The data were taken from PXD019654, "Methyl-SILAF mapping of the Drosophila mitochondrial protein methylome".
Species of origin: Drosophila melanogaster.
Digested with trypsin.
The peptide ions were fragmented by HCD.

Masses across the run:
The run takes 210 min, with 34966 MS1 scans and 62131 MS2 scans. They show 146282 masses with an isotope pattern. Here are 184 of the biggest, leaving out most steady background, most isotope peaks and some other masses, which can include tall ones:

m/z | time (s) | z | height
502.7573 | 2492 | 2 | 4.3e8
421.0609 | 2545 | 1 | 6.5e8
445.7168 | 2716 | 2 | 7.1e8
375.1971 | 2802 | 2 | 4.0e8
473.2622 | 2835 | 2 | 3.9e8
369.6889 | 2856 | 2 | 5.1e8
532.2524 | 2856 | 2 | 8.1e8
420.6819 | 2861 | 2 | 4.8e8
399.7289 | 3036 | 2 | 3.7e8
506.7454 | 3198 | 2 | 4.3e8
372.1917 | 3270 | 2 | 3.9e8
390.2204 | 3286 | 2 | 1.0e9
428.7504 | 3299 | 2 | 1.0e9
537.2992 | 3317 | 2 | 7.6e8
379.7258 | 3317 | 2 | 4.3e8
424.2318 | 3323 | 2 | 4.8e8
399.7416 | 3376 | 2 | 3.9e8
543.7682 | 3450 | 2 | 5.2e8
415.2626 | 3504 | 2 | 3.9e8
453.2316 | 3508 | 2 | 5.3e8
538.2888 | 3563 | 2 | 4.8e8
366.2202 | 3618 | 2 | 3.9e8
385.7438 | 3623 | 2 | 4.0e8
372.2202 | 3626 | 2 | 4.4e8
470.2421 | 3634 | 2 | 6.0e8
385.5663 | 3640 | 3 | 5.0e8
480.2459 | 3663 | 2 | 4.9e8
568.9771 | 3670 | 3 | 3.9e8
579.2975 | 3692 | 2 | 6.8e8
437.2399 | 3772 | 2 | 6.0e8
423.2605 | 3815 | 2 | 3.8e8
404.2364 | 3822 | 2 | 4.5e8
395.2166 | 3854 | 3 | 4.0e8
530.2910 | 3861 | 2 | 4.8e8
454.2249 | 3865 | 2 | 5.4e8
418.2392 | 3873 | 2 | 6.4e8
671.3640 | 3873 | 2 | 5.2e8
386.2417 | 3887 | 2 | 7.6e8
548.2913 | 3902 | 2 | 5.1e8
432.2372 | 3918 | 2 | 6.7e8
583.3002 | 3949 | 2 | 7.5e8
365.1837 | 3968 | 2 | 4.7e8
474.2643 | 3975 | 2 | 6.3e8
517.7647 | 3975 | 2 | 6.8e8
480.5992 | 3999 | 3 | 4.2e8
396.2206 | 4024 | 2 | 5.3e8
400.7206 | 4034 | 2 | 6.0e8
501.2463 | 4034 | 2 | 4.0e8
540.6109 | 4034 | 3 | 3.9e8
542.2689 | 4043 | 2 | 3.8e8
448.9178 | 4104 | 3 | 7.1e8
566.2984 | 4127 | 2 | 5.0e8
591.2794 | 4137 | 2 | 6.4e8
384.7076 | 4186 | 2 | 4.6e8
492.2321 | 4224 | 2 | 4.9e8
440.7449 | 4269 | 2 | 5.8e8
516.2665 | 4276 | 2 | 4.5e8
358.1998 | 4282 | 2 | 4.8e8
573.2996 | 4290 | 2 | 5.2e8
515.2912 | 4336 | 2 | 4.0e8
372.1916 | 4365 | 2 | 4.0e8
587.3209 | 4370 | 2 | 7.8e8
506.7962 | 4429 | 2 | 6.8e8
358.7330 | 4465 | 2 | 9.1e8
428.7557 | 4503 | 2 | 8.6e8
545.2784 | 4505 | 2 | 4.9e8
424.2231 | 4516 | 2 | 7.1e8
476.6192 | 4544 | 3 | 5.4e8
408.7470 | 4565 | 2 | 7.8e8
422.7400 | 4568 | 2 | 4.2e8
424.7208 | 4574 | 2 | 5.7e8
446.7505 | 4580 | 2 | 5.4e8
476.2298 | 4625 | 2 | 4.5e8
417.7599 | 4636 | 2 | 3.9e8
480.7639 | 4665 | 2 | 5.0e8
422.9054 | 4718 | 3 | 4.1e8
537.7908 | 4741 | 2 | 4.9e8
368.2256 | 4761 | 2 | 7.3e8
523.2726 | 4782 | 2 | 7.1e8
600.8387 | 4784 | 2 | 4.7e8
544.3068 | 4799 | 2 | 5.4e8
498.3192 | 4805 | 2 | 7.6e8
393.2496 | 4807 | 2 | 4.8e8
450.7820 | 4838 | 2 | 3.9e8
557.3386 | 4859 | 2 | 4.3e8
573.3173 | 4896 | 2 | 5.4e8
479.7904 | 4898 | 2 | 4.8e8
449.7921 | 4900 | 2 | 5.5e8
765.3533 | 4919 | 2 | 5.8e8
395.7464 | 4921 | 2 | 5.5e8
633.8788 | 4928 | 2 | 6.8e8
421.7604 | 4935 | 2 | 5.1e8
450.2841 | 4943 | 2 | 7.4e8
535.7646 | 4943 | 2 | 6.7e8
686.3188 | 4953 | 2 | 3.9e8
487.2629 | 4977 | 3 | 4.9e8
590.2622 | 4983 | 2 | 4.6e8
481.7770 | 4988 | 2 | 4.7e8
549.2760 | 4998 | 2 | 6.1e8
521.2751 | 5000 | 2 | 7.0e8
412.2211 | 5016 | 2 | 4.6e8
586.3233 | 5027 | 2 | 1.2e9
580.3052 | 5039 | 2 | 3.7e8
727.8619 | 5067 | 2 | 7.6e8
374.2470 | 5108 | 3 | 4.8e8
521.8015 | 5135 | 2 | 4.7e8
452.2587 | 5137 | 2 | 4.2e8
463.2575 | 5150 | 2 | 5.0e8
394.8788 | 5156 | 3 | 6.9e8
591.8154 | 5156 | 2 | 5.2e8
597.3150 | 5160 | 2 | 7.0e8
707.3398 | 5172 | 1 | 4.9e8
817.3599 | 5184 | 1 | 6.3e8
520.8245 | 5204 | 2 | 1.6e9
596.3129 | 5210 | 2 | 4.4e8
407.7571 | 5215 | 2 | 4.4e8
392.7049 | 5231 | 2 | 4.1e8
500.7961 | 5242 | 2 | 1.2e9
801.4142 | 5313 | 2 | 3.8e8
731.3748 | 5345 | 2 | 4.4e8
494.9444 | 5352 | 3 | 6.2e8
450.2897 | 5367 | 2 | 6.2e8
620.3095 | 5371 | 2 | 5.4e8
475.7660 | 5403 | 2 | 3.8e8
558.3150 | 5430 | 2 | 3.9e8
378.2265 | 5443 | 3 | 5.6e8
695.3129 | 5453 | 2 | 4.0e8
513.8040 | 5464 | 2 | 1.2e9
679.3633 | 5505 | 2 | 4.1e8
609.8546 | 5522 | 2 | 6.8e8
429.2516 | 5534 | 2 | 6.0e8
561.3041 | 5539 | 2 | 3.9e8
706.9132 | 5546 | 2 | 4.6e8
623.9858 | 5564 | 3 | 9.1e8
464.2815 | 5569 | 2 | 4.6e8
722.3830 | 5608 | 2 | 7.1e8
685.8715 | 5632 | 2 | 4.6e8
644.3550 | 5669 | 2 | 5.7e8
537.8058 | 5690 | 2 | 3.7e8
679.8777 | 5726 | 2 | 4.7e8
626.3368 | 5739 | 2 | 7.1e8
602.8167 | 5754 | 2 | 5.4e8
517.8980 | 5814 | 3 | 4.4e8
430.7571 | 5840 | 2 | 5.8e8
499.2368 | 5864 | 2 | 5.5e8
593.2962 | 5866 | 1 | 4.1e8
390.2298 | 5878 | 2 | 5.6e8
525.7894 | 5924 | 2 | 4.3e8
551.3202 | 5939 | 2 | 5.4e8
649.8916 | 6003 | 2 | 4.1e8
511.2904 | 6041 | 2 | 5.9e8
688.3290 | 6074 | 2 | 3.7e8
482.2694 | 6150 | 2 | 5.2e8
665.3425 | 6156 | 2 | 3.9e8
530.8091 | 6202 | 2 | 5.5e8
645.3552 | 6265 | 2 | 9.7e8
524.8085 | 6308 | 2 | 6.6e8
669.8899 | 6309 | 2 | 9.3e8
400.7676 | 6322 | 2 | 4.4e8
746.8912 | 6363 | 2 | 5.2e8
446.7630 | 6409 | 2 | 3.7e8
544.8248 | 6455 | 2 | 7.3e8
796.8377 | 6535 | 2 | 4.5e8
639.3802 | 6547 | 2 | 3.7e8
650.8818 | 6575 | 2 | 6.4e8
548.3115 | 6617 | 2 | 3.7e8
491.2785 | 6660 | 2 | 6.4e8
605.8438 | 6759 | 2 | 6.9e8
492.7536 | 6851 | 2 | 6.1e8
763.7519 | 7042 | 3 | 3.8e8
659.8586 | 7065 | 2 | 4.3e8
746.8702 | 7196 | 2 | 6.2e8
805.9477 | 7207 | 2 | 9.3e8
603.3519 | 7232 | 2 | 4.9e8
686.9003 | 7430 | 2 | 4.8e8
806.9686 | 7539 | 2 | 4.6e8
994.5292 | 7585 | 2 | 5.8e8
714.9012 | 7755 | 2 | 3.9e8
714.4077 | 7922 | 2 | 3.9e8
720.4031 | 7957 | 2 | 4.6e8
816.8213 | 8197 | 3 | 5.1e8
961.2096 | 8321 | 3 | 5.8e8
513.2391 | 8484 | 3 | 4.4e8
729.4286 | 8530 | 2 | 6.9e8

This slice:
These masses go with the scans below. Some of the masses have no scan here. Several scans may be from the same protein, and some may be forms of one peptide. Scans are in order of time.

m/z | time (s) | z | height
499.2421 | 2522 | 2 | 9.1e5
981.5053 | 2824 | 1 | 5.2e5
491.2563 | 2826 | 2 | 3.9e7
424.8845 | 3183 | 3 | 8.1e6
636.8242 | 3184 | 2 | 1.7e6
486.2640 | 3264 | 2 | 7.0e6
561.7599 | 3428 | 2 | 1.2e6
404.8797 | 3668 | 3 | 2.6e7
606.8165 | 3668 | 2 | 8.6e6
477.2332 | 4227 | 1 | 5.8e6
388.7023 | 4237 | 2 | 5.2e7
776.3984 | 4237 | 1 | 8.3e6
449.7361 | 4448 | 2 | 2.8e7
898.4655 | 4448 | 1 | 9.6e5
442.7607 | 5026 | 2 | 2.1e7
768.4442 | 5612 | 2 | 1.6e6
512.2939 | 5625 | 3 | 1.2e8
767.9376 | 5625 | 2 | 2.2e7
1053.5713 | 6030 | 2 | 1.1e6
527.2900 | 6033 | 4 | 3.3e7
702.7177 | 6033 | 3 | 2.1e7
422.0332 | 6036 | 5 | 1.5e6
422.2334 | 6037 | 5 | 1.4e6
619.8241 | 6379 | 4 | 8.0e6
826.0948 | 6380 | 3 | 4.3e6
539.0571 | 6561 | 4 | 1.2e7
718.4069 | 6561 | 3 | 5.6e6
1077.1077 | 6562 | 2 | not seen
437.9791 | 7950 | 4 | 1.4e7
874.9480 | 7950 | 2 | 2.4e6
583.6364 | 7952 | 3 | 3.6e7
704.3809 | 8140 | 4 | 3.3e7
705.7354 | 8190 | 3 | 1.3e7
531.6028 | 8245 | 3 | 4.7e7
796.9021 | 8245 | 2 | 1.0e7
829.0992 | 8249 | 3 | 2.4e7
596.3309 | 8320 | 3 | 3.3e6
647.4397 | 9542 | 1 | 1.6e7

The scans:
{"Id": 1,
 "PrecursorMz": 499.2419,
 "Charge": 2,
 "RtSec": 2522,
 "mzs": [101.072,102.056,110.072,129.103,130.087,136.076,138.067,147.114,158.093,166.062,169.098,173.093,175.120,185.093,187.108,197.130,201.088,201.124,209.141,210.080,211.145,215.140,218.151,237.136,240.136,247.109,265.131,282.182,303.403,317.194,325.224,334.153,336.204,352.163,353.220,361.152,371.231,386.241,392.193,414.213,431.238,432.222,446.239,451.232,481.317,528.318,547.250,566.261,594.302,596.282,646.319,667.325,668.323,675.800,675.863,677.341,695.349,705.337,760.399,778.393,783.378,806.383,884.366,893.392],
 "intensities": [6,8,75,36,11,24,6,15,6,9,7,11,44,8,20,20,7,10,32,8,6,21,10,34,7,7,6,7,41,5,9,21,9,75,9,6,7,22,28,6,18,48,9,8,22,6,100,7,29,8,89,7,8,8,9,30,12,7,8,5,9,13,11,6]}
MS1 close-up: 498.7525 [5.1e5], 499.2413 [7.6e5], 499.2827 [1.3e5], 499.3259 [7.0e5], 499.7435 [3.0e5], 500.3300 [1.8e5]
Candidate peptides:
  DVHVN[Deamidated]GAER: almost certain, 99%
From: NADH dehydrogenase [ubiquinone] 1 alpha subcomplex subunit 9, mitochondrial (ND-39, Q9VPE2)
Assignments: 102.06 imm E | 110.07 imm H | 158.09 y(1)-NH3 | 173.09 int. AE-CO | 175.12 y(1) | 187.11 a(2) | 201.09 int. AE | 209.14 int. VH-CO | 237.14 int. VH | 334.15 b(3)-H2O | 336.20 int. VHV | 352.16 b(3) | 392.19 y(7)(2+) | 414.21 y(4)-H2O | 432.22 y(4) | 451.23 b(4) | 547.25 y(5) | 566.26 b(5) | 646.32 y(6) | 783.38 y(7)

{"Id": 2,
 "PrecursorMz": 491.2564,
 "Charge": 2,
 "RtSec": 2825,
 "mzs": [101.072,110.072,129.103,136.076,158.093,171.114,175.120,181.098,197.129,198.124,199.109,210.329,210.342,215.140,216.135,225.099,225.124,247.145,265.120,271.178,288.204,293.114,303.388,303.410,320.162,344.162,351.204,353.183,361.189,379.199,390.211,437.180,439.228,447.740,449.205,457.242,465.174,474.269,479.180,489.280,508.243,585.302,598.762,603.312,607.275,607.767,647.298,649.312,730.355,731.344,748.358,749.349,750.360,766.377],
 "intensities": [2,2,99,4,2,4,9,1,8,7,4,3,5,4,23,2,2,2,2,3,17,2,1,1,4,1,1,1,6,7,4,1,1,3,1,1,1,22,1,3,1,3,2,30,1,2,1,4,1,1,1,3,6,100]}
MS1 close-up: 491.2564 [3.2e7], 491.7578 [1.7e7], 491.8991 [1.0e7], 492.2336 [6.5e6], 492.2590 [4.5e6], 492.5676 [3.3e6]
Candidate peptides:
  SKYEGELR: almost certain, 99%
From: NADH dehydrogenase [ubiquinone] 1 alpha subcomplex subunit 9, mitochondrial (ND-39, Q9VPE2)
Assignments: 136.08 imm Y | 158.09 y(1)-NH3 | 175.12 y(1) | 198.12 b(2)-H2O | 199.11 b(2)-NH3 | 216.14 b(2) | 265.12 int. YE-CO | 271.18 y(2)-NH3 | 288.20 y(2) | 293.11 int. YE | 351.20 a(3) | 361.19 b(3)-H2O | 379.20 b(3) | 439.23 y(7)-NH3(2+) | 447.74 y(7)(2+) | 457.24 y(4)-NH3 | 474.27 y(4) | 479.18 int. YEGE | 508.24 b(4) | 585.30 y(5)-H2O | 603.31 y(5) | 749.35 y(6)-NH3 | 766.38 y(6)
Likely interfering peptide: ELQESHTC[Carbamidomethyl]VTNR/3 at m/z 491.90, with 390.21 y(3) | 489.28 y(4) | 649.31 y(5) | 750.36 y(6)

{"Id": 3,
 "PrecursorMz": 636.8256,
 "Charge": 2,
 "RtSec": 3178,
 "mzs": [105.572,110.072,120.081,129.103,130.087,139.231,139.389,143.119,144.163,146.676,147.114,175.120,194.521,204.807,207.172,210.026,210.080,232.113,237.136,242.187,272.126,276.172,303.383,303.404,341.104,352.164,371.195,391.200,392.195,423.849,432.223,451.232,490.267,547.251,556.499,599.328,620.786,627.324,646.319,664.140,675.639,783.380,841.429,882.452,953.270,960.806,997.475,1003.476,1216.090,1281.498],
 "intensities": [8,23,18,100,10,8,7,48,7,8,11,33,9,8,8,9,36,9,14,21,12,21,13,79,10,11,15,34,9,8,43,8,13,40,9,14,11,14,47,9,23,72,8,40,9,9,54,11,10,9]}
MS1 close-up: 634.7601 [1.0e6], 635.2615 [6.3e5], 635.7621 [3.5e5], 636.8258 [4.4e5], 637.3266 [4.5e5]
Relative to scan 1, this peptide measures about 275.17 Da heavier. The peaks in common include that scan's y(1), y(4), y(5), y(6), y(7) and y(7)(2+). Shifted by that mass: that scan's b(3) to 627.32 (b(5) here), b(5) to 841.43 (b(7) here).
Candidate peptides:
  FKDVHVN[Deamidated]GAER: almost certain, 99%
From: NADH dehydrogenase [ubiquinone] 1 alpha subcomplex subunit 9, mitochondrial (ND-39, Q9VPE2)
Assignments: 110.07 imm H | 120.08 imm F | 175.12 y(1) | 237.14 int. VH | 272.13 int. VN[Deamidated]G | 276.17 b(2) | 352.16 int. DVH | 391.20 b(3) | 392.20 y(7)(2+) | 432.22 y(4) | 451.23 int. DVHV | 490.27 b(4) | 547.25 y(5) | 627.32 b(5) | 646.32 y(6) | 783.38 y(7) | 841.43 b(7) | 882.45 y(8) | 997.48 y(9)

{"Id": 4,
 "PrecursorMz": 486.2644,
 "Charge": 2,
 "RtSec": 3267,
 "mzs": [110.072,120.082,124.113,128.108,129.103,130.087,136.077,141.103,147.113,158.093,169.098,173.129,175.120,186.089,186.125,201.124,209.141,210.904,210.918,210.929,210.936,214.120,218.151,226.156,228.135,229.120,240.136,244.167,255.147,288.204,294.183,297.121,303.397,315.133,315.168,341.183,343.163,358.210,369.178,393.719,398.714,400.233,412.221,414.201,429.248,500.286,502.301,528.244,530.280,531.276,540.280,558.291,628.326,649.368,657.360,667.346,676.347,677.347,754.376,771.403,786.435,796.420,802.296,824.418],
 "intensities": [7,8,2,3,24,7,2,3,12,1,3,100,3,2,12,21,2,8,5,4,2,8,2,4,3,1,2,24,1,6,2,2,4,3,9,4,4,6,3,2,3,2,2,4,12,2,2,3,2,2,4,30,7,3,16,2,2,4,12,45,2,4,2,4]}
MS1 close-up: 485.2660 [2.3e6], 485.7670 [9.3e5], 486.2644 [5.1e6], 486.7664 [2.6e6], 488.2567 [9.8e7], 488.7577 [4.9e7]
Candidate peptides:
  SLNVEANPK: almost certain, 99%
From: NADH dehydrogenase [ubiquinone] 1 alpha subcomplex subunit 9, mitochondrial (ND-39, Q9VPE2)
Assignments: 129.10 y(1)-H2O | 130.09 y(1)-NH3 | 147.11 y(1) | 158.09 int. AN-CO | 173.13 a(2) | 186.09 int. AN | 186.13 int. NV-CO | 201.12 b(2) | 214.12 int. NV | 226.16 y(2)-H2O | 228.14 int. LN | 229.12 int. VE | 244.17 y(2) | 297.12 int. EAN-H2O | 315.13 int. EAN | 315.17 b(3) | 341.18 y(3)-NH3 | 343.16 int. NVE | 358.21 y(3) | 412.22 y(4)-NH3 | 414.20 int. NVEA | 429.25 y(4) | 540.28 y(5)-H2O | 558.29 y(5) | 657.36 y(6) | 754.38 y(7)-NH3 | 771.40 y(7)

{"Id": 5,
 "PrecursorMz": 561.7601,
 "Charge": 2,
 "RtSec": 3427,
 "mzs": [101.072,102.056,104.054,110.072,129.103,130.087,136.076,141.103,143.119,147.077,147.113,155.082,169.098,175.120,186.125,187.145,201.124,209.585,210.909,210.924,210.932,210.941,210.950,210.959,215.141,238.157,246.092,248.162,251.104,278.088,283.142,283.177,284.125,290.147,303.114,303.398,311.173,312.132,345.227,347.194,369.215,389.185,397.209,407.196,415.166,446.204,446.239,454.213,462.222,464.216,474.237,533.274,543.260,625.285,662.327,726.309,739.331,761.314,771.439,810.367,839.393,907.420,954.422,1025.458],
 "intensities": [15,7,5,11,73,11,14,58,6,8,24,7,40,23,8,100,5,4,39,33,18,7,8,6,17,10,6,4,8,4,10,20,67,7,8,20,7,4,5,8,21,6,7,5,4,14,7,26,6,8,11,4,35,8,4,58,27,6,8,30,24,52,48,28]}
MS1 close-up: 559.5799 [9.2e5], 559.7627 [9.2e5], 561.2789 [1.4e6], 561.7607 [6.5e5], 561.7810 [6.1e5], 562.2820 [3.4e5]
Candidate peptides:
  PADIYGSEDR: almost certain, 99%
From: NADH dehydrogenase [ubiquinone] 1 alpha subcomplex subunit 9, mitochondrial (ND-39, Q9VPE2)
Assignments: 102.06 imm E | 136.08 imm Y | 141.10 a(2) | 169.10 b(2) | 175.12 y(1) | 284.13 b(3) | 290.15 y(2) | 369.22 a(4) | 397.21 b(4) | 726.31 y(6) | 839.39 y(7) | 954.42 y(8) | 1025.46 y(9)

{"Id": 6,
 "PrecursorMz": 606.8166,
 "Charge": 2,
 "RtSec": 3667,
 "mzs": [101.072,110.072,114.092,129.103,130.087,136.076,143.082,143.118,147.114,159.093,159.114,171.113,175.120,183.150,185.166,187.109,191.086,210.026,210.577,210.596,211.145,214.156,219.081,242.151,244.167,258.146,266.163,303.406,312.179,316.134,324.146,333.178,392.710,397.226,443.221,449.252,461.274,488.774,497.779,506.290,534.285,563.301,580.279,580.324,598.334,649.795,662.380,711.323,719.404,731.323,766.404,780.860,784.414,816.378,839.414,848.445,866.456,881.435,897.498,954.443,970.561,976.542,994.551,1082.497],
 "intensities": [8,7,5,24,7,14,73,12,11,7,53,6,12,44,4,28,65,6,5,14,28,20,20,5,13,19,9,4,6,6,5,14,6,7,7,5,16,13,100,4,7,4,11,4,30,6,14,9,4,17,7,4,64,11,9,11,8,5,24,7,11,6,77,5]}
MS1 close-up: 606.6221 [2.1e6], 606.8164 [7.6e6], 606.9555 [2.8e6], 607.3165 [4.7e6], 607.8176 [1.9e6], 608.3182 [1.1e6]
Candidate peptides:
  SMPLWHKGEK: almost certain, 99%
From: NADH dehydrogenase [ubiquinone] 1 alpha subcomplex subunit 9, mitochondrial (ND-39, Q9VPE2)
Assignments: 110.07 imm H | 129.10 y(1)-H2O | 130.09 y(1)-NH3 | 147.11 y(1) | 159.09 imm W | 183.15 int. PL-CO | 191.09 a(2) | 211.15 int. PL | 219.08 b(2) | 258.15 y(2)-H2O | 266.16 int. HK | 316.13 b(3) | 324.15 int. WH | 333.18 y(3) | 392.71 y(6)(2+) | 397.23 int. PLW | 449.25 y(7)(2+) | 461.27 y(4) | 488.77 y(8)-H2O(2+) | 497.78 y(8)(2+) | 534.29 int. PLWH | 563.30 y(9)(2+) | 580.32 y(5)-H2O | 598.33 y(5) | 662.38 int. PLWHK | 719.40 int. PLWHKG | 766.40 y(6)-H2O | 784.41 y(6) | 897.50 y(7) | 976.54 y(8)-H2O | 994.55 y(8)
Likely interfering peptide: SVAVYSEQDKMHMHR/3 at m/z 606.62, with 175.12 y(1) | 187.11 b(2) | 312.18 y(2) | 443.22 y(3) | 580.28 y(4) | 711.32 y(5) | 839.41 y(6) | 954.44 y(7) | 1082.50 y(8)

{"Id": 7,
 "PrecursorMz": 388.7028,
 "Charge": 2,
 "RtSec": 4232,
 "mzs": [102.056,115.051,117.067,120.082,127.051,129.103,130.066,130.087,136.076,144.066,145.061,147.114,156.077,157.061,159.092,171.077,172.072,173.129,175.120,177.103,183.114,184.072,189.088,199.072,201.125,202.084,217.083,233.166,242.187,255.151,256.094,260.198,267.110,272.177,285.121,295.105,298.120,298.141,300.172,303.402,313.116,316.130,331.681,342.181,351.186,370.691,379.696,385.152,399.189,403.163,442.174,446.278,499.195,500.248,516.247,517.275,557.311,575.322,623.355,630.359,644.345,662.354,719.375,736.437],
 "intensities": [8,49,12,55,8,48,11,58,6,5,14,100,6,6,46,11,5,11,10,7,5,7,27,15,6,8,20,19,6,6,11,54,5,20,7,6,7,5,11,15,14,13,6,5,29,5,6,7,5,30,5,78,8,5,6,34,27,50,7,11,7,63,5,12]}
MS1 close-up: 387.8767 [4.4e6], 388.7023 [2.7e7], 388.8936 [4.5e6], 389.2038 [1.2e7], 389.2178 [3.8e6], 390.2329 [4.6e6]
Candidate peptides:
  GGSEWLK: almost certain, 99%
From: NADH dehydrogenase [ubiquinone] 1 alpha subcomplex subunit 9, mitochondrial (ND-39, Q9VPE2)
Assignments: 102.06 imm E | 115.05 b(2) | 117.07 int. GS-CO | 127.05 int. GS-H2O | 129.10 y(1)-H2O | 130.09 y(1)-NH3 | 145.06 int. GS | 147.11 y(1) | 159.09 imm W | 184.07 b(3)-H2O | 189.09 int. SE-CO | 199.07 int. SE-H2O | 202.08 b(3) | 217.08 int. SE | 242.19 y(2)-H2O | 260.20 y(2) | 272.18 int. WL-CO | 298.12 int. EW-H2O | 300.17 int. WL | 313.12 b(4)-H2O | 316.13 int. EW | 331.68 y(5)(2+) | 351.19 y(6)-H2O(2+) | 379.70 precursor-H2O(2+) | 385.15 int. SEW-H2O | 403.16 int. SEW | 446.28 y(3) | 499.20 b(5)-H2O | 516.25 int. SEWL | 557.31 y(4)-H2O | 575.32 y(4) | 644.35 y(5)-H2O | 662.35 y(5) | 719.38 y(6)

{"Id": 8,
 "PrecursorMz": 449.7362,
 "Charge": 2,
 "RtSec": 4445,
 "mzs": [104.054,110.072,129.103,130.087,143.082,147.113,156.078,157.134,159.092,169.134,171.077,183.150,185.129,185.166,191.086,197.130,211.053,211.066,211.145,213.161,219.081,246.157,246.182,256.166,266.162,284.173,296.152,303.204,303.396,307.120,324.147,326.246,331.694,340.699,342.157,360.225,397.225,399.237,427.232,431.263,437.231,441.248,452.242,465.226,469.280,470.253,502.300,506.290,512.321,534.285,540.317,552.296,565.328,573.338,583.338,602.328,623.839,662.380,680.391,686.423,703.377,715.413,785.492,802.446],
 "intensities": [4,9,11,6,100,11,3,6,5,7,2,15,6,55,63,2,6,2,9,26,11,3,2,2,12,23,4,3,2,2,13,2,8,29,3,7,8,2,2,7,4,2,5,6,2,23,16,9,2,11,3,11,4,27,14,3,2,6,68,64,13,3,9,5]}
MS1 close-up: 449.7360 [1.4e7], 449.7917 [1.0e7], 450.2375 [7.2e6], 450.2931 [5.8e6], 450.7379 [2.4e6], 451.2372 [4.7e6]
Relative to scan 6, the neutral mass is about 314.16 Da lighter. Recurring here: that scan's b(2) and y(1). Moved by the same mass, divided by the ion's charge: that scan's y(5) to 284.17 (y(2) here), y(6) to 470.25 (y(3) here), y(7) to 583.34 (y(4) here), y(8) to 680.39 (y(5) here), y(8)(2+) to 340.70 (y(5)(2+) here).
Candidate peptides:
  SMPLWHK: almost certain, 99%
From: NADH dehydrogenase [ubiquinone] 1 alpha subcomplex subunit 9, mitochondrial (ND-39, Q9VPE2)
Assignments: 104.05 imm M | 110.07 imm H | 129.10 y(1)-H2O | 130.09 y(1)-NH3 | 147.11 y(1) | 159.09 imm W | 191.09 a(2) | 219.08 b(2) | 266.16 y(2)-H2O | 284.17 y(2) | 340.70 y(5)(2+) | 397.23 int. PLW | 437.23 int. LWH | 452.24 y(3)-H2O | 470.25 y(3) | 534.29 int. PLWH | 565.33 y(4)-H2O | 583.34 y(4) | 680.39 y(5)
Likely interfering peptide: IVLAAAGGVK/2 at m/z 449.79, with 213.16 b(2) | 246.18 y(2) | 303.20 y(3) | 326.25 b(3) | 360.23 y(4) | 431.26 y(5) | 502.30 y(6) | 573.34 y(7) | 686.42 y(8) | 785.49 y(9)

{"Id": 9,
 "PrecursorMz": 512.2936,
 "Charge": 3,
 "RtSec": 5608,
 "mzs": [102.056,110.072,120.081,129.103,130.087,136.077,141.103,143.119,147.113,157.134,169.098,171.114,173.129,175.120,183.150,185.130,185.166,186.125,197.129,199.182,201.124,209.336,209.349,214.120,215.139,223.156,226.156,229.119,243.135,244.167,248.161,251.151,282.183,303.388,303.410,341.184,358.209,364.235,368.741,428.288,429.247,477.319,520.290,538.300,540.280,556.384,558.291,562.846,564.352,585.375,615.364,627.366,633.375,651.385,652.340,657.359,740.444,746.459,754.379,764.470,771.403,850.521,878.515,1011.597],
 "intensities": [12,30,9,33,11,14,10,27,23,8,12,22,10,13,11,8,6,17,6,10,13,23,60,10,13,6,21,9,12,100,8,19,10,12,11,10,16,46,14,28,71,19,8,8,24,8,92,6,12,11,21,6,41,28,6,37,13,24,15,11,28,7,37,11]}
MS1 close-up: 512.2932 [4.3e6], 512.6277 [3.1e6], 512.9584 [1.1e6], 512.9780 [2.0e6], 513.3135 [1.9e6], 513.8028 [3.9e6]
Relative to scan 4, this peptide measures about 563.34 Da heavier. Shared peaks include that scan's y(1), y(2), y(3), y(4), y(5), y(6) and y(7). Shifted by that mass: that scan's b(2) to 764.47 (b(7) here), b(3) to 878.52 (b(8) here).
Candidate peptides:
  LIHLSSLNVEANPK: almost certain, 99%
From: NADH dehydrogenase [ubiquinone] 1 alpha subcomplex subunit 9, mitochondrial (ND-39, Q9VPE2)
Assignments: 102.06 imm E | 110.07 imm H | 129.10 y(1)-H2O | 130.09 y(1)-NH3 | 147.11 y(1) | 173.13 int. LS-CO | 186.13 int. NV-CO | 199.18 a(2) | 201.12 int. LS | 214.12 int. NV | 223.16 int. IH-CO | 226.16 y(2)-H2O | 229.12 int. VE | 244.17 y(2) | 251.15 int. IH | 341.18 y(3)-NH3 | 358.21 y(3) | 364.24 b(3) | 429.25 y(4) | 477.32 b(4) | 540.28 y(5)-H2O | 558.29 y(5) | 564.35 b(5) | 633.38 b(6)-H2O | 651.39 b(6) | 657.36 y(6) | 746.46 b(7)-H2O | 754.38 y(7)-NH3 | 764.47 b(7) | 771.40 y(7) | 850.52 a(8) | 878.52 b(8)

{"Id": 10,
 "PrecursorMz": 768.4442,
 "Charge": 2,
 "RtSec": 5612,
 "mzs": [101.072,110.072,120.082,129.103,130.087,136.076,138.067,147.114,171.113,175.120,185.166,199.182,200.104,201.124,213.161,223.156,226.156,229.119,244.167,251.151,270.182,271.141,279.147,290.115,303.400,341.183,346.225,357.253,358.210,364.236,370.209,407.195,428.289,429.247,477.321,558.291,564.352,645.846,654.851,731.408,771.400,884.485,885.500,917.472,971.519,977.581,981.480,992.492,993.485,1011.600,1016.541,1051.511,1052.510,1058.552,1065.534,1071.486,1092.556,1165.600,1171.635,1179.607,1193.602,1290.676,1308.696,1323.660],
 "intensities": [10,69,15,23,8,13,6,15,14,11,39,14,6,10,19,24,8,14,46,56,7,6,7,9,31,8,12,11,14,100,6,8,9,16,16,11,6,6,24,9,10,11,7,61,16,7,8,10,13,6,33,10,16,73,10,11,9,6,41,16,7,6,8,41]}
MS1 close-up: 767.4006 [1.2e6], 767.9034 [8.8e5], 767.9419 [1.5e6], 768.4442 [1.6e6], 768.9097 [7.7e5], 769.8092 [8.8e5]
Candidate peptides:
  LIHLSSLNVEANPK isolated at M+1: highly likely, 90%
From: NADH dehydrogenase [ubiquinone] 1 alpha subcomplex subunit 9, mitochondrial (ND-39, Q9VPE2)
Assignments: 110.07 imm H | 129.10 y(1)-H2O | 130.09 y(1)-NH3 | 147.11 y(1) | 199.18 a(2) | 201.12 int. LS | 223.16 int. IH-CO | 226.16 y(2)-H2O | 229.12 int. VE | 244.17 y(2) | 251.15 int. IH | 341.18 y(3)-NH3 | 346.23 b(3)-H2O | 358.21 y(3) | 364.24 b(3) | 429.25 y(4) | 477.32 b(4) | 558.29 y(5) | 564.35 b(5) | 645.85 y(12)-H2O(2+) | 654.85 y(12)(2+) | 771.40 y(7) | 884.49 y(8) | 971.52 y(9) | 977.58 b(9) | 1058.55 y(10) | 1171.64 y(11) | 1290.68 y(12)-H2O | 1308.70 y(12)

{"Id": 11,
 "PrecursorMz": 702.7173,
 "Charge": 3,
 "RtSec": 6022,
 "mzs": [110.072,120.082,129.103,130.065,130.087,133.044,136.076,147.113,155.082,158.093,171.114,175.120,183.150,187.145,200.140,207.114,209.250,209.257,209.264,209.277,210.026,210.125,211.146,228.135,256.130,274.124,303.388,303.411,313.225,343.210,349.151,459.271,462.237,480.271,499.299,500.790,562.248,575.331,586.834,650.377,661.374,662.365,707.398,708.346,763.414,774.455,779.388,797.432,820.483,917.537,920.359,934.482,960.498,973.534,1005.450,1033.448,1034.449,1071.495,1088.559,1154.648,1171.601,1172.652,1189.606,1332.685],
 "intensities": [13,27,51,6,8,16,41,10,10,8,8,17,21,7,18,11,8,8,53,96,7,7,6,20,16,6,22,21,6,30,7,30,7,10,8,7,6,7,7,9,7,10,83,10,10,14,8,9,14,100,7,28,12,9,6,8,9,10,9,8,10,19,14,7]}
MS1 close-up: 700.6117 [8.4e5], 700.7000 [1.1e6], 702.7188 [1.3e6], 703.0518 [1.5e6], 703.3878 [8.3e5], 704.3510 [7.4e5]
Candidate peptides:
  AKLNSFIC[Carbamidomethyl]PGTPIGGLHPAR: almost certain, 99%
From: NADH dehydrogenase [ubiquinone] 1 alpha subcomplex subunit 9, mitochondrial (ND-39, Q9VPE2)
Assignments: 110.07 imm H | 120.08 imm F | 133.04 imm C(cam) | 155.08 int. PG | 158.09 y(1)-NH3 | 171.11 int. IG | 175.12 y(1) | 183.15 int. PI-CO | 200.14 b(2) | 211.15 int. PI | 228.14 int. LN | 256.13 int. PGT | 274.12 int. IC[Carbamidomethyl] | 313.23 b(3) | 343.21 y(3) | 349.15 int. NSF | 459.27 y(9)(2+) | 462.24 int. LNSF | 480.27 y(4) | 500.79 y(10)-H2O(2+) | 575.33 int. PIGGLH | 586.83 y(12)(2+) | 650.38 y(6) | 661.37 b(6) | 707.40 y(7) | 774.46 b(7) | 820.48 y(8) | 917.54 y(9) | 934.48 b(8) | 1088.56 b(10) | 1154.65 y(12)-H2O | 1171.60 b(11)-H2O | 1172.65 y(12) | 1189.61 b(11) | 1332.69 y(13)

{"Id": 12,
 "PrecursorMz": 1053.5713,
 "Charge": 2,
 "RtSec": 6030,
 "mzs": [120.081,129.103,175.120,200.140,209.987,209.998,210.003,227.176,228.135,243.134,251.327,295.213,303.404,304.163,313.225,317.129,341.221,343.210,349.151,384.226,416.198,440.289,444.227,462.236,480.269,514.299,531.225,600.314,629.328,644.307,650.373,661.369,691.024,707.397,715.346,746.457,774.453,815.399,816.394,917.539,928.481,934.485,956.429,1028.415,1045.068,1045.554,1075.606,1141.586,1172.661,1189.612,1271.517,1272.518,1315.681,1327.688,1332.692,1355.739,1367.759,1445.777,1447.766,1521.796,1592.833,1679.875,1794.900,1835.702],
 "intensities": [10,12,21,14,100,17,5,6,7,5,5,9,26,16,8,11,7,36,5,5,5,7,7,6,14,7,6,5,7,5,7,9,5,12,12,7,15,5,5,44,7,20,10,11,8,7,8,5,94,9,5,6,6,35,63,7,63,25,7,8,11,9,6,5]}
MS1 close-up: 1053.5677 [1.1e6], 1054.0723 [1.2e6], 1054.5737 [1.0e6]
The same neutral mass as scan 11, in a different charge state and at about the same time. Recurring here: that scan's y(1), y(3), y(4), y(6), y(7), y(9), y(12) and y(13).
Candidate peptides:
  AKLNSFIC[Carbamidomethyl]PGTPIGGLHPAR: almost certain, 99%
From: NADH dehydrogenase [ubiquinone] 1 alpha subcomplex subunit 9, mitochondrial (ND-39, Q9VPE2)
Assignments: 120.08 imm F | 175.12 y(1) | 200.14 b(2) | 228.14 int. LN | 295.21 b(3)-H2O | 313.23 b(3) | 341.22 int. IGGL | 343.21 y(3) | 349.15 int. NSF | 462.24 int. LNSF | 480.27 y(4) | 514.30 b(5) | 650.37 y(6) | 661.37 b(6) | 707.40 y(7) | 746.46 a(7) | 774.45 b(7) | 917.54 y(9) | 934.49 b(8) | 1045.07 precursor-NH3(2+) | 1075.61 y(11) | 1172.66 y(12) | 1189.61 b(11) | 1332.69 y(13) | 1445.78 y(14) | 1592.83 y(15) | 1679.88 y(16)

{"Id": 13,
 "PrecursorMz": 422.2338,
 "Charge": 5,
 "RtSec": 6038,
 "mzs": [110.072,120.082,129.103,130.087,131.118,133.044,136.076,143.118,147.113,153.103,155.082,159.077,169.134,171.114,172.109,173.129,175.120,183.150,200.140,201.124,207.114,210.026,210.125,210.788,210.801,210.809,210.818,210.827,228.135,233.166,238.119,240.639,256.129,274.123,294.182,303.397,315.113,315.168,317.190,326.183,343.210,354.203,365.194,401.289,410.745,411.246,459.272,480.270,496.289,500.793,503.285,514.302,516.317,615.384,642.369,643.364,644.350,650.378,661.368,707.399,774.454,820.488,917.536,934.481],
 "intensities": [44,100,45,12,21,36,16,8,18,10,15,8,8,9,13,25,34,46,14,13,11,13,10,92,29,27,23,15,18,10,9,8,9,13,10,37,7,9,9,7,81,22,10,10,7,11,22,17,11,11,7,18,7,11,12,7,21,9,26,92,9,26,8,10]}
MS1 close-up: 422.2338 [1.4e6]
Candidate peptides:
  AKLNSFIC[Carbamidomethyl]PGTPIGGLHPAR isolated at M+1: almost certain, 99%
From: NADH dehydrogenase [ubiquinone] 1 alpha subcomplex subunit 9, mitochondrial (ND-39, Q9VPE2)
Assignments: 110.07 imm H | 120.08 imm F | 133.04 imm C(cam) | 143.12 int. IG-CO | 155.08 int. PG | 159.08 int. GT | 171.11 int. IG | 172.11 y(3)(2+) | 175.12 y(1) | 200.14 b(2) | 228.14 int. LN | 238.12 int. PGT-H2O | 240.64 y(4)(2+) | 256.13 int. PGT | 274.12 int. IC[Carbamidomethyl] | 315.11 int. C[Carbamidomethyl]PG | 315.17 int. LNS | 326.18 y(3)-NH3 | 343.21 y(3) | 354.20 y(7)(2+) | 365.19 int. GGLH | 410.75 y(8)(2+) | 411.25 y(8)(2+) isotope | 459.27 y(9)(2+) | 480.27 y(4) | 496.29 b(5)-H2O | 500.79 y(10)-H2O(2+) | 514.30 b(5) | 643.36 b(6)-H2O | 650.38 y(6) | 661.37 b(6) | 707.40 y(7) | 774.45 b(7) | 820.49 y(8) | 917.54 y(9) | 934.48 b(8)

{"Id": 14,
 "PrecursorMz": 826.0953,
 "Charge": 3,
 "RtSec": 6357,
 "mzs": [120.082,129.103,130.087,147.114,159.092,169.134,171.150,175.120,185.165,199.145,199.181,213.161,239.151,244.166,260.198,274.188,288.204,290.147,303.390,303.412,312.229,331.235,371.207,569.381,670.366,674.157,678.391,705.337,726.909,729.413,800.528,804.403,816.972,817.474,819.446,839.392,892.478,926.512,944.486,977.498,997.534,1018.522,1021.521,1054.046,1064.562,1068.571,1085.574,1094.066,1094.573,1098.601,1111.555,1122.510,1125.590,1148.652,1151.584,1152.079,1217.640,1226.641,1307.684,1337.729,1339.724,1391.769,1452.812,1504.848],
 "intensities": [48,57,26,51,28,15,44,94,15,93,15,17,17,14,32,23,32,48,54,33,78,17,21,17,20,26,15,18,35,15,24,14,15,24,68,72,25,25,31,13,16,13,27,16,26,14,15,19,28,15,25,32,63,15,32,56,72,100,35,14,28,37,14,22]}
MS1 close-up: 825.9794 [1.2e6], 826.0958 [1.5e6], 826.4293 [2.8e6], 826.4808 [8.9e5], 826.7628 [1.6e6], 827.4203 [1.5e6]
Relative to scan 5, the neutral mass is about 1353.76 Da heavier. Recurring here: that scan's y(1), y(2) and y(7).
Candidate peptides:
  VRDAFPNATIIRPADIYGSEDR: highly likely, 90%
From: NADH dehydrogenase [ubiquinone] 1 alpha subcomplex subunit 9, mitochondrial (ND-39, Q9VPE2)
Assignments: 120.08 imm F | 175.12 y(1) | 239.15 b(2)-NH3 | 290.15 y(2) | 371.21 b(3) | 819.45 b(15)(2+) | 839.39 y(7) | 944.49 y(17)(2+) | 1085.57 b(10) | 1094.07 b(20)(2+) | 1094.57 b(20)(2+) isotope | 1122.51 y(10) | 1151.58 b(21)(2+) | 1152.08 b(21)(2+) isotope | 1337.73 b(12)-NH3 | 1504.85 b(14)-H2O
Likely interfering peptide: FSNSPVEYC[Carbamidomethyl]PIALR/2 at m/z 826.92, with 288.20 y(2) | 569.38 y(5) | 729.41 y(6) | 892.48 y(7) | 1021.52 y(8) | 1217.64 y(10)

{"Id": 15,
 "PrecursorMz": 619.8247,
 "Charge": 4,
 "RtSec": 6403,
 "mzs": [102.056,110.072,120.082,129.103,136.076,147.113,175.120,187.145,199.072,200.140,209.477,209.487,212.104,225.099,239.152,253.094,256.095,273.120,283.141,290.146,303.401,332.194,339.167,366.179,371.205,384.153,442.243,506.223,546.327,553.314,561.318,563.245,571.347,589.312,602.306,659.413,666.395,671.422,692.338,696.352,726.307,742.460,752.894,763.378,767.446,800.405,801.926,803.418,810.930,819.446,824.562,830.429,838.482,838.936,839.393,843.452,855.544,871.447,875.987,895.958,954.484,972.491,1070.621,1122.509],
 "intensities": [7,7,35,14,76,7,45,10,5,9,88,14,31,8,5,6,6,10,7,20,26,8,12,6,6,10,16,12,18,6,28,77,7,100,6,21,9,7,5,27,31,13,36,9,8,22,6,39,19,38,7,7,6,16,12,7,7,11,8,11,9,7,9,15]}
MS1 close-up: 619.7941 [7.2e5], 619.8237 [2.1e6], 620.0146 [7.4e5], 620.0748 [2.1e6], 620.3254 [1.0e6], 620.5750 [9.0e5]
The same neutral mass as scan 14, at another charge. The peaks in common include that scan's b(3), b(15)(2+), y(1), y(2), y(7) and y(10).
Candidate peptides:
  VRDAFPNATIIRPADIYGSEDR: almost certain, 99%
From: NADH dehydrogenase [ubiquinone] 1 alpha subcomplex subunit 9, mitochondrial (ND-39, Q9VPE2)
Assignments: 102.06 imm E | 120.08 imm F | 136.08 imm Y | 175.12 y(1) | 212.10 int. PN | 239.15 b(2)-NH3 | 273.12 y(2)-NH3 | 283.14 int. PNA | 290.15 y(2) | 371.21 b(3) | 442.24 b(4) | 506.22 y(4) | 561.32 a(5) | 563.25 y(5) | 589.31 b(5) | 696.35 y(12)(2+) | 726.31 y(6) | 752.89 y(13)(2+) | 800.41 b(7) | 803.42 y(14)(2+) | 810.93 b(15)-NH3(2+) | 819.45 b(15)(2+) | 830.43 y(15)-NH3(2+) | 838.94 y(15)(2+) | 839.39 y(7) | 843.45 a(8) | 871.45 b(8) | 875.99 b(16)(2+) | 895.96 y(16)(2+) | 954.48 b(9)-H2O | 972.49 b(9) | 1122.51 y(10)

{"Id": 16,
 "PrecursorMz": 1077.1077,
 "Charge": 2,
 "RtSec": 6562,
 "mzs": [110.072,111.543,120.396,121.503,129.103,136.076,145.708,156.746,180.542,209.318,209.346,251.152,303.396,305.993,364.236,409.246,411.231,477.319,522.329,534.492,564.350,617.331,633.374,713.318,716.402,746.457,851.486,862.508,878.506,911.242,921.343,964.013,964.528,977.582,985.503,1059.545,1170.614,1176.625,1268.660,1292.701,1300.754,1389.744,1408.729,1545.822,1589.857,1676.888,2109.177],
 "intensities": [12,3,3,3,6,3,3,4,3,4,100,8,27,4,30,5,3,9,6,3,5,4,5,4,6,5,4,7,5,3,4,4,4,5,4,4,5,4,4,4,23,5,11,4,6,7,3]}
Compared with scan 9, the neutral mass is about 618.34 Da heavier. Recurring here: scan 9's b(3), b(4), b(5) and b(8). Shifted by that mass: scan 9's y(2) to 862.51 (y(7) here), y(5) to 1176.63 (y(10) here), y(7) to 1389.74 (y(12) here).
Candidate peptides:
  LIHLSSLNVEANPKDLYVK: almost certain, 99%
From: NADH dehydrogenase [ubiquinone] 1 alpha subcomplex subunit 9, mitochondrial (ND-39, Q9VPE2)
Assignments: 110.07 imm H | 129.10 y(1)-H2O | 136.08 imm Y | 364.24 b(3) | 409.25 y(3) | 477.32 b(4) | 522.33 y(4) | 564.35 b(5) | 617.33 int. PKDLY | 633.37 b(6)-H2O | 716.40 int. PKDLYV | 746.46 b(7)-H2O | 862.51 y(7) | 878.51 b(8) | 964.01 y(17)(2+) | 977.58 b(9) | 1176.63 y(10) | 1389.74 y(12) | 1589.86 y(14) | 1676.89 y(15)

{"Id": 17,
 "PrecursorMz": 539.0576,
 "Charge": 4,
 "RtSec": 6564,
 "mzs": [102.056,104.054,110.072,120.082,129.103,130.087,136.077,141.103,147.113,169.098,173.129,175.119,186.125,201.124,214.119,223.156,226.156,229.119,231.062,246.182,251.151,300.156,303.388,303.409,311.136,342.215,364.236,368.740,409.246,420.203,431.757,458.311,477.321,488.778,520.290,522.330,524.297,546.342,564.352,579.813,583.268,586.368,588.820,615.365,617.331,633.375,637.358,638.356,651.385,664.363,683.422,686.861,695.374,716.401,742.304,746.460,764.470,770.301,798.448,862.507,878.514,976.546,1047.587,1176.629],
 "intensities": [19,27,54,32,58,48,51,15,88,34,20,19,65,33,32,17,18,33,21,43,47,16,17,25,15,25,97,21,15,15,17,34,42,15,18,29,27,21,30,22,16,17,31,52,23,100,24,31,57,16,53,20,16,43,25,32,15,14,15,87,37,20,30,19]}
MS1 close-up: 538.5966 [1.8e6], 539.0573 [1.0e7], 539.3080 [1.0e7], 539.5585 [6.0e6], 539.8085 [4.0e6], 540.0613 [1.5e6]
Same neutral mass as scan 16, at another charge and at about the same time. Recurring here: that scan's b(3), b(4), b(5), b(8), y(3), y(4), y(7) and y(10).
Candidate peptides:
  LIHLSSLNVEANPKDLYVK: almost certain, 99%
From: NADH dehydrogenase [ubiquinone] 1 alpha subcomplex subunit 9, mitochondrial (ND-39, Q9VPE2)
Assignments: 102.06 imm E | 110.07 imm H | 129.10 y(1)-H2O | 130.09 y(1)-NH3 | 136.08 imm Y | 147.11 y(1) | 173.13 int. LS-CO | 186.13 int. NV-CO | 201.12 int. LS | 214.12 int. NV | 223.16 int. IH-CO | 226.16 int. PK | 229.12 int. VE | 246.18 y(2) | 251.15 int. IH | 300.16 int. VEA | 364.24 b(3) | 409.25 y(3) | 431.76 y(7)(2+) | 477.32 b(4) | 488.78 y(8)(2+) | 522.33 y(4) | 524.30 y(9)(2+) | 546.34 b(5)-H2O | 564.35 b(5) | 579.81 y(10)-H2O(2+) | 588.82 y(10)(2+) | 617.33 int. PKDLY | 633.38 b(6)-H2O | 637.36 y(5) | 638.36 y(11)(2+) | 651.39 b(6) | 686.86 y(12)-NH3(2+) | 695.37 y(12)(2+) | 716.40 int. PKDLYV | 746.46 b(7)-H2O | 764.47 b(7) | 862.51 y(7) | 878.51 b(8) | 976.55 y(8) | 1047.59 y(9) | 1176.63 y(10)

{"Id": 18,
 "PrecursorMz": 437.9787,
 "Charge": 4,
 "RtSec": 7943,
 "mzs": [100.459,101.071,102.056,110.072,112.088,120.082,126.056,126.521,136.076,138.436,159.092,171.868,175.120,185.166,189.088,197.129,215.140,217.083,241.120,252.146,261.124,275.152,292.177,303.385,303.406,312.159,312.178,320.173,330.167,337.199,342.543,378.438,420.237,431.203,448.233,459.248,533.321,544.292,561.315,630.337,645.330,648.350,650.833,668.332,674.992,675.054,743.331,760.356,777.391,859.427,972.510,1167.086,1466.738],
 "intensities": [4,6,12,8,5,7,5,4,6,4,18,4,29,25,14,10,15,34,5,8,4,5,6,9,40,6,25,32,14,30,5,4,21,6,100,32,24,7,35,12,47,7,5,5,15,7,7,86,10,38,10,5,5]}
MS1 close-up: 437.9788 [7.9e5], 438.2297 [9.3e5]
Candidate peptides:
  RYQLSELVDWFHR: almost certain, 99%
From: NADH dehydrogenase [ubiquinone] 1 alpha subcomplex subunit 9, mitochondrial (ND-39, Q9VPE2)
Assignments: 101.07 imm Q | 102.06 imm E | 110.07 imm H | 112.09 imm R-NH3 | 120.08 imm F | 136.08 imm Y | 159.09 imm W | 175.12 y(1) | 189.09 int. SE-CO | 217.08 int. SE | 292.18 a(2) | 312.16 int. LSE-H2O | 312.18 y(2) | 320.17 b(2) | 330.17 int. LSE | 420.24 a(3) | 431.20 b(3)-NH3 | 448.23 b(3) | 459.25 y(3) | 533.32 a(4) | 544.29 b(4)-NH3 | 561.32 b(4) | 630.34 b(5)-H2O | 645.33 y(4) | 648.35 b(5) | 743.33 y(5)-NH3 | 760.36 y(5) | 777.39 b(6) | 859.43 y(6) | 972.51 y(7)

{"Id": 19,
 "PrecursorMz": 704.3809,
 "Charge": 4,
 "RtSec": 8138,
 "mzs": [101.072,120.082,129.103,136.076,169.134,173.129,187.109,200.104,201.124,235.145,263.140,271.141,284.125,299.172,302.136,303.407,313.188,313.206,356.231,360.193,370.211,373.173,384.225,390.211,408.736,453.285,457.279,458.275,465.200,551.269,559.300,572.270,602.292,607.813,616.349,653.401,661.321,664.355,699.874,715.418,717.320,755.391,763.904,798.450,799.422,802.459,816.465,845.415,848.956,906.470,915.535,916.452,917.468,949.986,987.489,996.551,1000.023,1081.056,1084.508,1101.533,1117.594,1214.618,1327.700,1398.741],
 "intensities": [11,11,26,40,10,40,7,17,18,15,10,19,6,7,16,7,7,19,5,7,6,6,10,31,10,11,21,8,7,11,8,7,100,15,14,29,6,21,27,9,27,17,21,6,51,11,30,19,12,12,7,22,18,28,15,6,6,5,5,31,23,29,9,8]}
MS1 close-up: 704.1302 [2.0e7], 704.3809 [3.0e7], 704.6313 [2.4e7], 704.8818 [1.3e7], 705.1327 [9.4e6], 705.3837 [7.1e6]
Candidate peptides:
  TVKQPVYVSDVAQAIINAAKDPDSAGR isolated at M+1: almost certain, 99%
From: NADH dehydrogenase [ubiquinone] 1 alpha subcomplex subunit 9, mitochondrial (ND-39, Q9VPE2)
Assignments: 101.07 imm Q | 136.08 imm Y | 173.13 a(2) | 187.11 int. VS | 200.10 int. AQ | 201.12 b(2) | 235.15 int. VY-CO | 263.14 int. VY | 271.14 int. AQA | 284.13 int. VSD-H2O | 299.17 int. VAQ | 302.14 int. VSD | 313.19 int. QAI | 356.23 int. VKQ | 360.19 int. PVY | 370.21 int. VAQA | 373.17 int. SDVA | 384.23 int. AQAI | 390.21 y(4) | 408.74 b(7)(2+) | 453.29 int. VKQP | 457.28 b(4) | 458.28 b(8)(2+) | 465.20 int. YVSD | 551.27 y(11)(2+) | 559.30 b(10)(2+) | 602.29 y(6) | 607.81 y(12)(2+) | 653.40 b(6) | 661.32 int. PVYVSD | 664.36 y(13)(2+) | 699.87 y(14)(2+) | 717.32 y(7) | 755.39 y(15)-NH3(2+) | 763.90 y(15)(2+) | 798.45 b(7)-H2O | 799.42 y(16)(2+) | 816.47 b(7) | 845.42 y(8) | 848.96 y(17)(2+) | 906.47 y(18)(2+) | 915.54 b(8) | 916.45 y(9) | 949.99 y(19)(2+) | 987.49 y(10) | 1081.06 y(21)(2+) | 1084.51 y(11)-NH3 | 1101.53 y(11) | 1117.59 b(10) | 1214.62 y(12) | 1327.70 y(13) | 1398.74 y(14)

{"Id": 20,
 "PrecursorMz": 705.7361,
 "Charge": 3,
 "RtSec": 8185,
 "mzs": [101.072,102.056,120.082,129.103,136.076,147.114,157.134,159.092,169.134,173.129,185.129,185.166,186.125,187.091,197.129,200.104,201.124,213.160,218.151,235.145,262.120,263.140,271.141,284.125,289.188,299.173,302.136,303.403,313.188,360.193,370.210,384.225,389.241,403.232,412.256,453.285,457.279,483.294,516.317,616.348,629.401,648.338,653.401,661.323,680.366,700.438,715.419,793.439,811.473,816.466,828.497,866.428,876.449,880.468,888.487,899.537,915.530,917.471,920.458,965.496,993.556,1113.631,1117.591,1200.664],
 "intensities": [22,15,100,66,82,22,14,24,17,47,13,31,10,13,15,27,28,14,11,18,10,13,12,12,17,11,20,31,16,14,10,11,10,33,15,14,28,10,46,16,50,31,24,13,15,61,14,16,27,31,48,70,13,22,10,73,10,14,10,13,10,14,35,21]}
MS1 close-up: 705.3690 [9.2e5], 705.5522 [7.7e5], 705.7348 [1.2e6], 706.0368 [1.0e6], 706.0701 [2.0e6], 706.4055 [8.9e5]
Candidate peptides:
  TVKQPVYVSDVAQAIINAAK: almost certain, 99%
From: NADH dehydrogenase [ubiquinone] 1 alpha subcomplex subunit 9, mitochondrial (ND-39, Q9VPE2)
Assignments: 101.07 imm Q | 129.10 y(1)-H2O | 136.08 imm Y | 147.11 y(1) | 157.13 int. AI-CO | 169.13 int. PV-CO | 173.13 a(2) | 185.13 int. AI | 197.13 int. PV | 200.10 int. AQ | 201.12 b(2) | 218.15 y(2) | 235.15 int. VY-CO | 263.14 int. VY | 271.14 int. AQA | 284.13 int. VSD-H2O | 289.19 y(3) | 299.17 int. VAQ | 302.14 int. VSD | 313.19 int. QAI | 360.19 int. PVY | 370.21 int. VAQA | 384.23 int. AQAI | 403.23 y(4) | 412.26 int. AIIN | 453.29 int. VKQP | 457.28 b(4) | 516.32 y(5) | 629.40 y(6) | 653.40 b(6) | 661.32 int. PVYVSD | 700.44 y(7) | 811.47 y(8)-NH3 | 816.47 b(7) | 828.50 y(8) | 899.54 y(9) | 915.53 b(8) | 1113.63 y(11) | 1117.59 b(10) | 1200.66 y(12)

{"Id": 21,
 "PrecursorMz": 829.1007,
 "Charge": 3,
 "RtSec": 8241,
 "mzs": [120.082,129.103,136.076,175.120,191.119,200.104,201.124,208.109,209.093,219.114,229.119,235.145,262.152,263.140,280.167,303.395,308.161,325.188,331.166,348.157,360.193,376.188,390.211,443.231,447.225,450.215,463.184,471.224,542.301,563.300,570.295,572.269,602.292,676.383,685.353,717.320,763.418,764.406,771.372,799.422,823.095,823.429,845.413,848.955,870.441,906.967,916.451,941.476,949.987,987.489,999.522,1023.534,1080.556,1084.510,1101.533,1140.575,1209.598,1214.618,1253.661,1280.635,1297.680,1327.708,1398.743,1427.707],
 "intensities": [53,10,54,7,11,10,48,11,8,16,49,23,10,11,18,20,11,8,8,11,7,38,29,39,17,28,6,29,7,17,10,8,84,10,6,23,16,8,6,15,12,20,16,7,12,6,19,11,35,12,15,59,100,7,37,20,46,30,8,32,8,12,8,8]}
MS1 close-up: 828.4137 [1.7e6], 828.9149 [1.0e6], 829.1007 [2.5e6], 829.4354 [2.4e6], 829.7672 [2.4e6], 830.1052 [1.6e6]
Candidate peptides:
  QPVYVSDVAQAIINAAKDPDSAGR: almost certain, 99%
From: NADH dehydrogenase [ubiquinone] 1 alpha subcomplex subunit 9, mitochondrial (ND-39, Q9VPE2)
Assignments: 136.08 imm Y | 175.12 y(1) | 200.10 int. AQ | 208.11 b(2)-H2O | 209.09 b(2)-NH3 | 235.15 int. VY-CO | 263.14 int. VY | 308.16 b(3)-NH3 | 325.19 b(3) | 360.19 int. PVY | 390.21 y(4) | 450.22 y(9)-NH3(2+) | 471.22 b(4)-NH3 | 570.30 b(5)-NH3 | 602.29 y(6) | 717.32 y(7) | 771.37 b(7)-H2O | 799.42 y(16)(2+) | 823.10 precursor-H2O(3+) | 823.43 precursor-NH3(3+) | 845.41 y(8) | 848.96 y(17)(2+) | 870.44 b(8)-H2O | 916.45 y(9) | 941.48 b(9)-H2O | 949.99 y(19)(2+) | 987.49 y(10) | 999.52 y(20)(2+) | 1084.51 y(11)-NH3 | 1101.53 y(11) | 1140.58 b(11)-H2O | 1214.62 y(12) | 1253.66 b(12)-H2O | 1327.71 y(13) | 1398.74 y(14)

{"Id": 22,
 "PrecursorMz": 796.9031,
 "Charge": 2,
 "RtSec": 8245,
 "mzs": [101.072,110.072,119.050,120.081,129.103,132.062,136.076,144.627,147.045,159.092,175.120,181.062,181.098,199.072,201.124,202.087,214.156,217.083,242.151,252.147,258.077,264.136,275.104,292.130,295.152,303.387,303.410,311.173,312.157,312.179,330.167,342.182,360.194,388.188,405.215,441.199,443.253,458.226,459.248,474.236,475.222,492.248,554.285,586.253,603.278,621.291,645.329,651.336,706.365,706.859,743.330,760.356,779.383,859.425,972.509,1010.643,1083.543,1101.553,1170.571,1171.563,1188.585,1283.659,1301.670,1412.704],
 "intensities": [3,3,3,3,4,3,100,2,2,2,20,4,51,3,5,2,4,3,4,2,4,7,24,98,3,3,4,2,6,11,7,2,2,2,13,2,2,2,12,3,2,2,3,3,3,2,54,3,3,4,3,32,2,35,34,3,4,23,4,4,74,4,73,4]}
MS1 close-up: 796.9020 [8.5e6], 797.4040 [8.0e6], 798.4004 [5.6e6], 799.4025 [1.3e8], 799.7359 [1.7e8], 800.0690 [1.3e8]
Against scan 18, this peptide measures about 156.09 Da lighter. Shared peaks include scan 18's y(1), y(2), y(3), y(4), y(5), y(6) and y(7). Moved by the same mass: scan 18's b(3) to 292.13 (b(2) here), b(4) to 405.22 (b(3) here), b(5) to 492.25 (b(4) here), b(6) to 621.29 (b(5) here).
Candidate peptides:
  YQLSELVDWFHR: almost certain, 99%
From: NADH dehydrogenase [ubiquinone] 1 alpha subcomplex subunit 9, mitochondrial (ND-39, Q9VPE2)
Assignments: 101.07 imm Q | 110.07 imm H | 120.08 imm F | 136.08 imm Y | 159.09 imm W | 175.12 y(1) | 199.07 int. SE-H2O | 201.12 int. LS | 214.16 int. QL-CO | 217.08 int. SE | 242.15 int. QL | 264.14 a(2) | 275.10 b(2)-NH3 | 292.13 b(2) | 295.15 y(2)-NH3 | 312.16 int. LSE-H2O | 312.18 y(2) | 330.17 int. LSE | 388.19 b(3)-NH3 | 405.22 b(3) | 443.25 int. LSEL | 458.23 int. QLSE | 459.25 y(3) | 474.24 b(4)-H2O | 475.22 b(4)-NH3 | 492.25 b(4) | 603.28 b(5)-H2O | 621.29 b(5) | 645.33 y(4) | 651.34 y(10)(2+) | 706.37 y(11)-H2O(2+) | 706.86 y(11)-NH3(2+) | 743.33 y(5)-NH3 | 760.36 y(5) | 859.43 y(6) | 972.51 y(7) | 1083.54 y(8)-H2O | 1101.55 y(8) | 1170.57 y(9)-H2O | 1171.56 y(9)-NH3 | 1188.59 y(9) | 1283.66 y(10)-H2O | 1301.67 y(10) | 1412.70 y(11)-NH3

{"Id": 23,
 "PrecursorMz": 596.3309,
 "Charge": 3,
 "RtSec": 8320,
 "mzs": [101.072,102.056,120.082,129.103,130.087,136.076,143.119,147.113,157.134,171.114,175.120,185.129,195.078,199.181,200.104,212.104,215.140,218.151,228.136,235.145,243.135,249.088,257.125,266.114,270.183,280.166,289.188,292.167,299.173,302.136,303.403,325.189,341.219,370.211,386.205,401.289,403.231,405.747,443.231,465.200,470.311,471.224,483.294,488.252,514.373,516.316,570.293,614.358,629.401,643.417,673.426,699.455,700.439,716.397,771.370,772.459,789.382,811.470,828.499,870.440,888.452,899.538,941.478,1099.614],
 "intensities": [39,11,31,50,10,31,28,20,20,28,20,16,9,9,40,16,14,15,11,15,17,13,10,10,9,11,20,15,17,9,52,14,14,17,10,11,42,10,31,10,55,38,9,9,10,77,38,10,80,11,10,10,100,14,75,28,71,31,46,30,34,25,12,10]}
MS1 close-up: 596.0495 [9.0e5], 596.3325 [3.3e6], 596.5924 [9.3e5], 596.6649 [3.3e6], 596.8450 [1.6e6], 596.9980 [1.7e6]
Relative to scan 20, the neutral mass is about 328.22 Da lighter. Recurring here: that scan's y(2), y(3), y(4), y(5), y(6), y(7), y(8) and y(9). Moved by the same mass: that scan's b(6) to 325.19 (b(3) here), b(7) to 488.25 (b(4) here), b(10) to 789.38 (b(7) here).
Candidate peptides:
  QPVYVSDVAQAIINAAK: almost certain, 99%
From: NADH dehydrogenase [ubiquinone] 1 alpha subcomplex subunit 9, mitochondrial (ND-39, Q9VPE2)
Assignments: 101.07 a(1) | 129.10 y(1)-H2O | 130.09 y(1)-NH3 | 136.08 imm Y | 143.12 int. VA-CO | 147.11 y(1) | 157.13 int. AI-CO | 171.11 int. VA | 185.13 int. AI | 200.10 int. AQ | 218.15 y(2) | 228.14 int. IN | 257.13 int. NAA | 289.19 y(3) | 299.17 int. VAQ | 302.14 int. VSD | 325.19 b(3) | 341.22 int. IIN | 370.21 int. VAQA | 386.21 y(4)-NH3 | 403.23 y(4) | 465.20 int. YVSD | 471.22 b(4)-NH3 | 488.25 b(4) | 516.32 y(5) | 570.29 b(5)-NH3 | 629.40 y(6) | 700.44 y(7) | 771.37 b(7)-H2O | 789.38 b(7) | 811.47 y(8)-NH3 | 828.50 y(8) | 870.44 b(8)-H2O | 888.45 b(8) | 899.54 y(9) | 941.48 b(9)-H2O

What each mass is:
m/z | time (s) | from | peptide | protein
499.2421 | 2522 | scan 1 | DVHVN[Deamidated]GAER | ND-39
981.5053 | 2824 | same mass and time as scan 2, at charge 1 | SKYEGELR | ND-39
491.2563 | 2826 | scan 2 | SKYEGELR | ND-39
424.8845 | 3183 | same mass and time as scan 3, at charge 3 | FKDVHVN[Deamidated]GAER | ND-39
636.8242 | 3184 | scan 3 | FKDVHVN[Deamidated]GAER | ND-39
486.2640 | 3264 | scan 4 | SLNVEANPK | ND-39
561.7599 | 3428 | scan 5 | PADIYGSEDR | ND-39
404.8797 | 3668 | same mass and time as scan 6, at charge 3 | SMPLWHKGEK | ND-39
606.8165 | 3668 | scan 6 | SMPLWHKGEK | ND-39
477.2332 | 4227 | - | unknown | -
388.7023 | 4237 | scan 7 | GGSEWLK | ND-39
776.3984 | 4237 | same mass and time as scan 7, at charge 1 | GGSEWLK | ND-39
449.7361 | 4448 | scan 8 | SMPLWHK | ND-39
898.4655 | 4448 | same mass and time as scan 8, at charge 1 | SMPLWHK | ND-39
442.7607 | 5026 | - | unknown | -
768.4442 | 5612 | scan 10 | LIHLSSLNVEANPK isolated at M+1 | ND-39
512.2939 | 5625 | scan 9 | LIHLSSLNVEANPK | ND-39
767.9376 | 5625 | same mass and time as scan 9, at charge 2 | LIHLSSLNVEANPK | ND-39
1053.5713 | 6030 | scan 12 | AKLNSFIC[Carbamidomethyl]PGTPIGGLHPAR | ND-39
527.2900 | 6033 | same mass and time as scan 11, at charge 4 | AKLNSFIC[Carbamidomethyl]PGTPIGGLHPAR | ND-39
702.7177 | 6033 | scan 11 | AKLNSFIC[Carbamidomethyl]PGTPIGGLHPAR | ND-39
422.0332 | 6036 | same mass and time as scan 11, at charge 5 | AKLNSFIC[Carbamidomethyl]PGTPIGGLHPAR | ND-39
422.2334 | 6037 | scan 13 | AKLNSFIC[Carbamidomethyl]PGTPIGGLHPAR isolated at M+1 | ND-39
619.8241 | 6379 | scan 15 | VRDAFPNATIIRPADIYGSEDR | ND-39
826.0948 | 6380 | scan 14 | VRDAFPNATIIRPADIYGSEDR | ND-39
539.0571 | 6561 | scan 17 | LIHLSSLNVEANPKDLYVK | ND-39
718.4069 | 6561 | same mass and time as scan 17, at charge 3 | LIHLSSLNVEANPKDLYVK | ND-39
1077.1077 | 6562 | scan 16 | LIHLSSLNVEANPKDLYVK | ND-39
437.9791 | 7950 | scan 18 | RYQLSELVDWFHR | ND-39
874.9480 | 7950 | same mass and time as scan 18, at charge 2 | RYQLSELVDWFHR | ND-39
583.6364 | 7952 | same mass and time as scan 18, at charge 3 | RYQLSELVDWFHR | ND-39
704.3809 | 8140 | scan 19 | TVKQPVYVSDVAQAIINAAKDPDSAGR isolated at M+1 | ND-39
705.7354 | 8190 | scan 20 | TVKQPVYVSDVAQAIINAAK | ND-39
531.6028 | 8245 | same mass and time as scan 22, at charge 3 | YQLSELVDWFHR | ND-39
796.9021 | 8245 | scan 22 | YQLSELVDWFHR | ND-39
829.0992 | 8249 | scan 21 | QPVYVSDVAQAIINAAKDPDSAGR | ND-39
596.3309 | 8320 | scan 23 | QPVYVSDVAQAIINAAK | ND-39
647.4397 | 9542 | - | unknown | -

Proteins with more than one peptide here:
- Scans 1, 2, 3, 4, 5, 6, 7, 8, 9, 10, 11, 12, 13, 14, 15, 16, 17, 18, 19, 20, 21, 22 and 23: 18 peptides of NADH dehydrogenase [ubiquinone] 1 alpha subcomplex subunit 9, mitochondrial (ND-39, Q9VPE2). These scans cover residues 151-161, 174-229, 244-280, 289-301 and 327-346 of its 416 residues.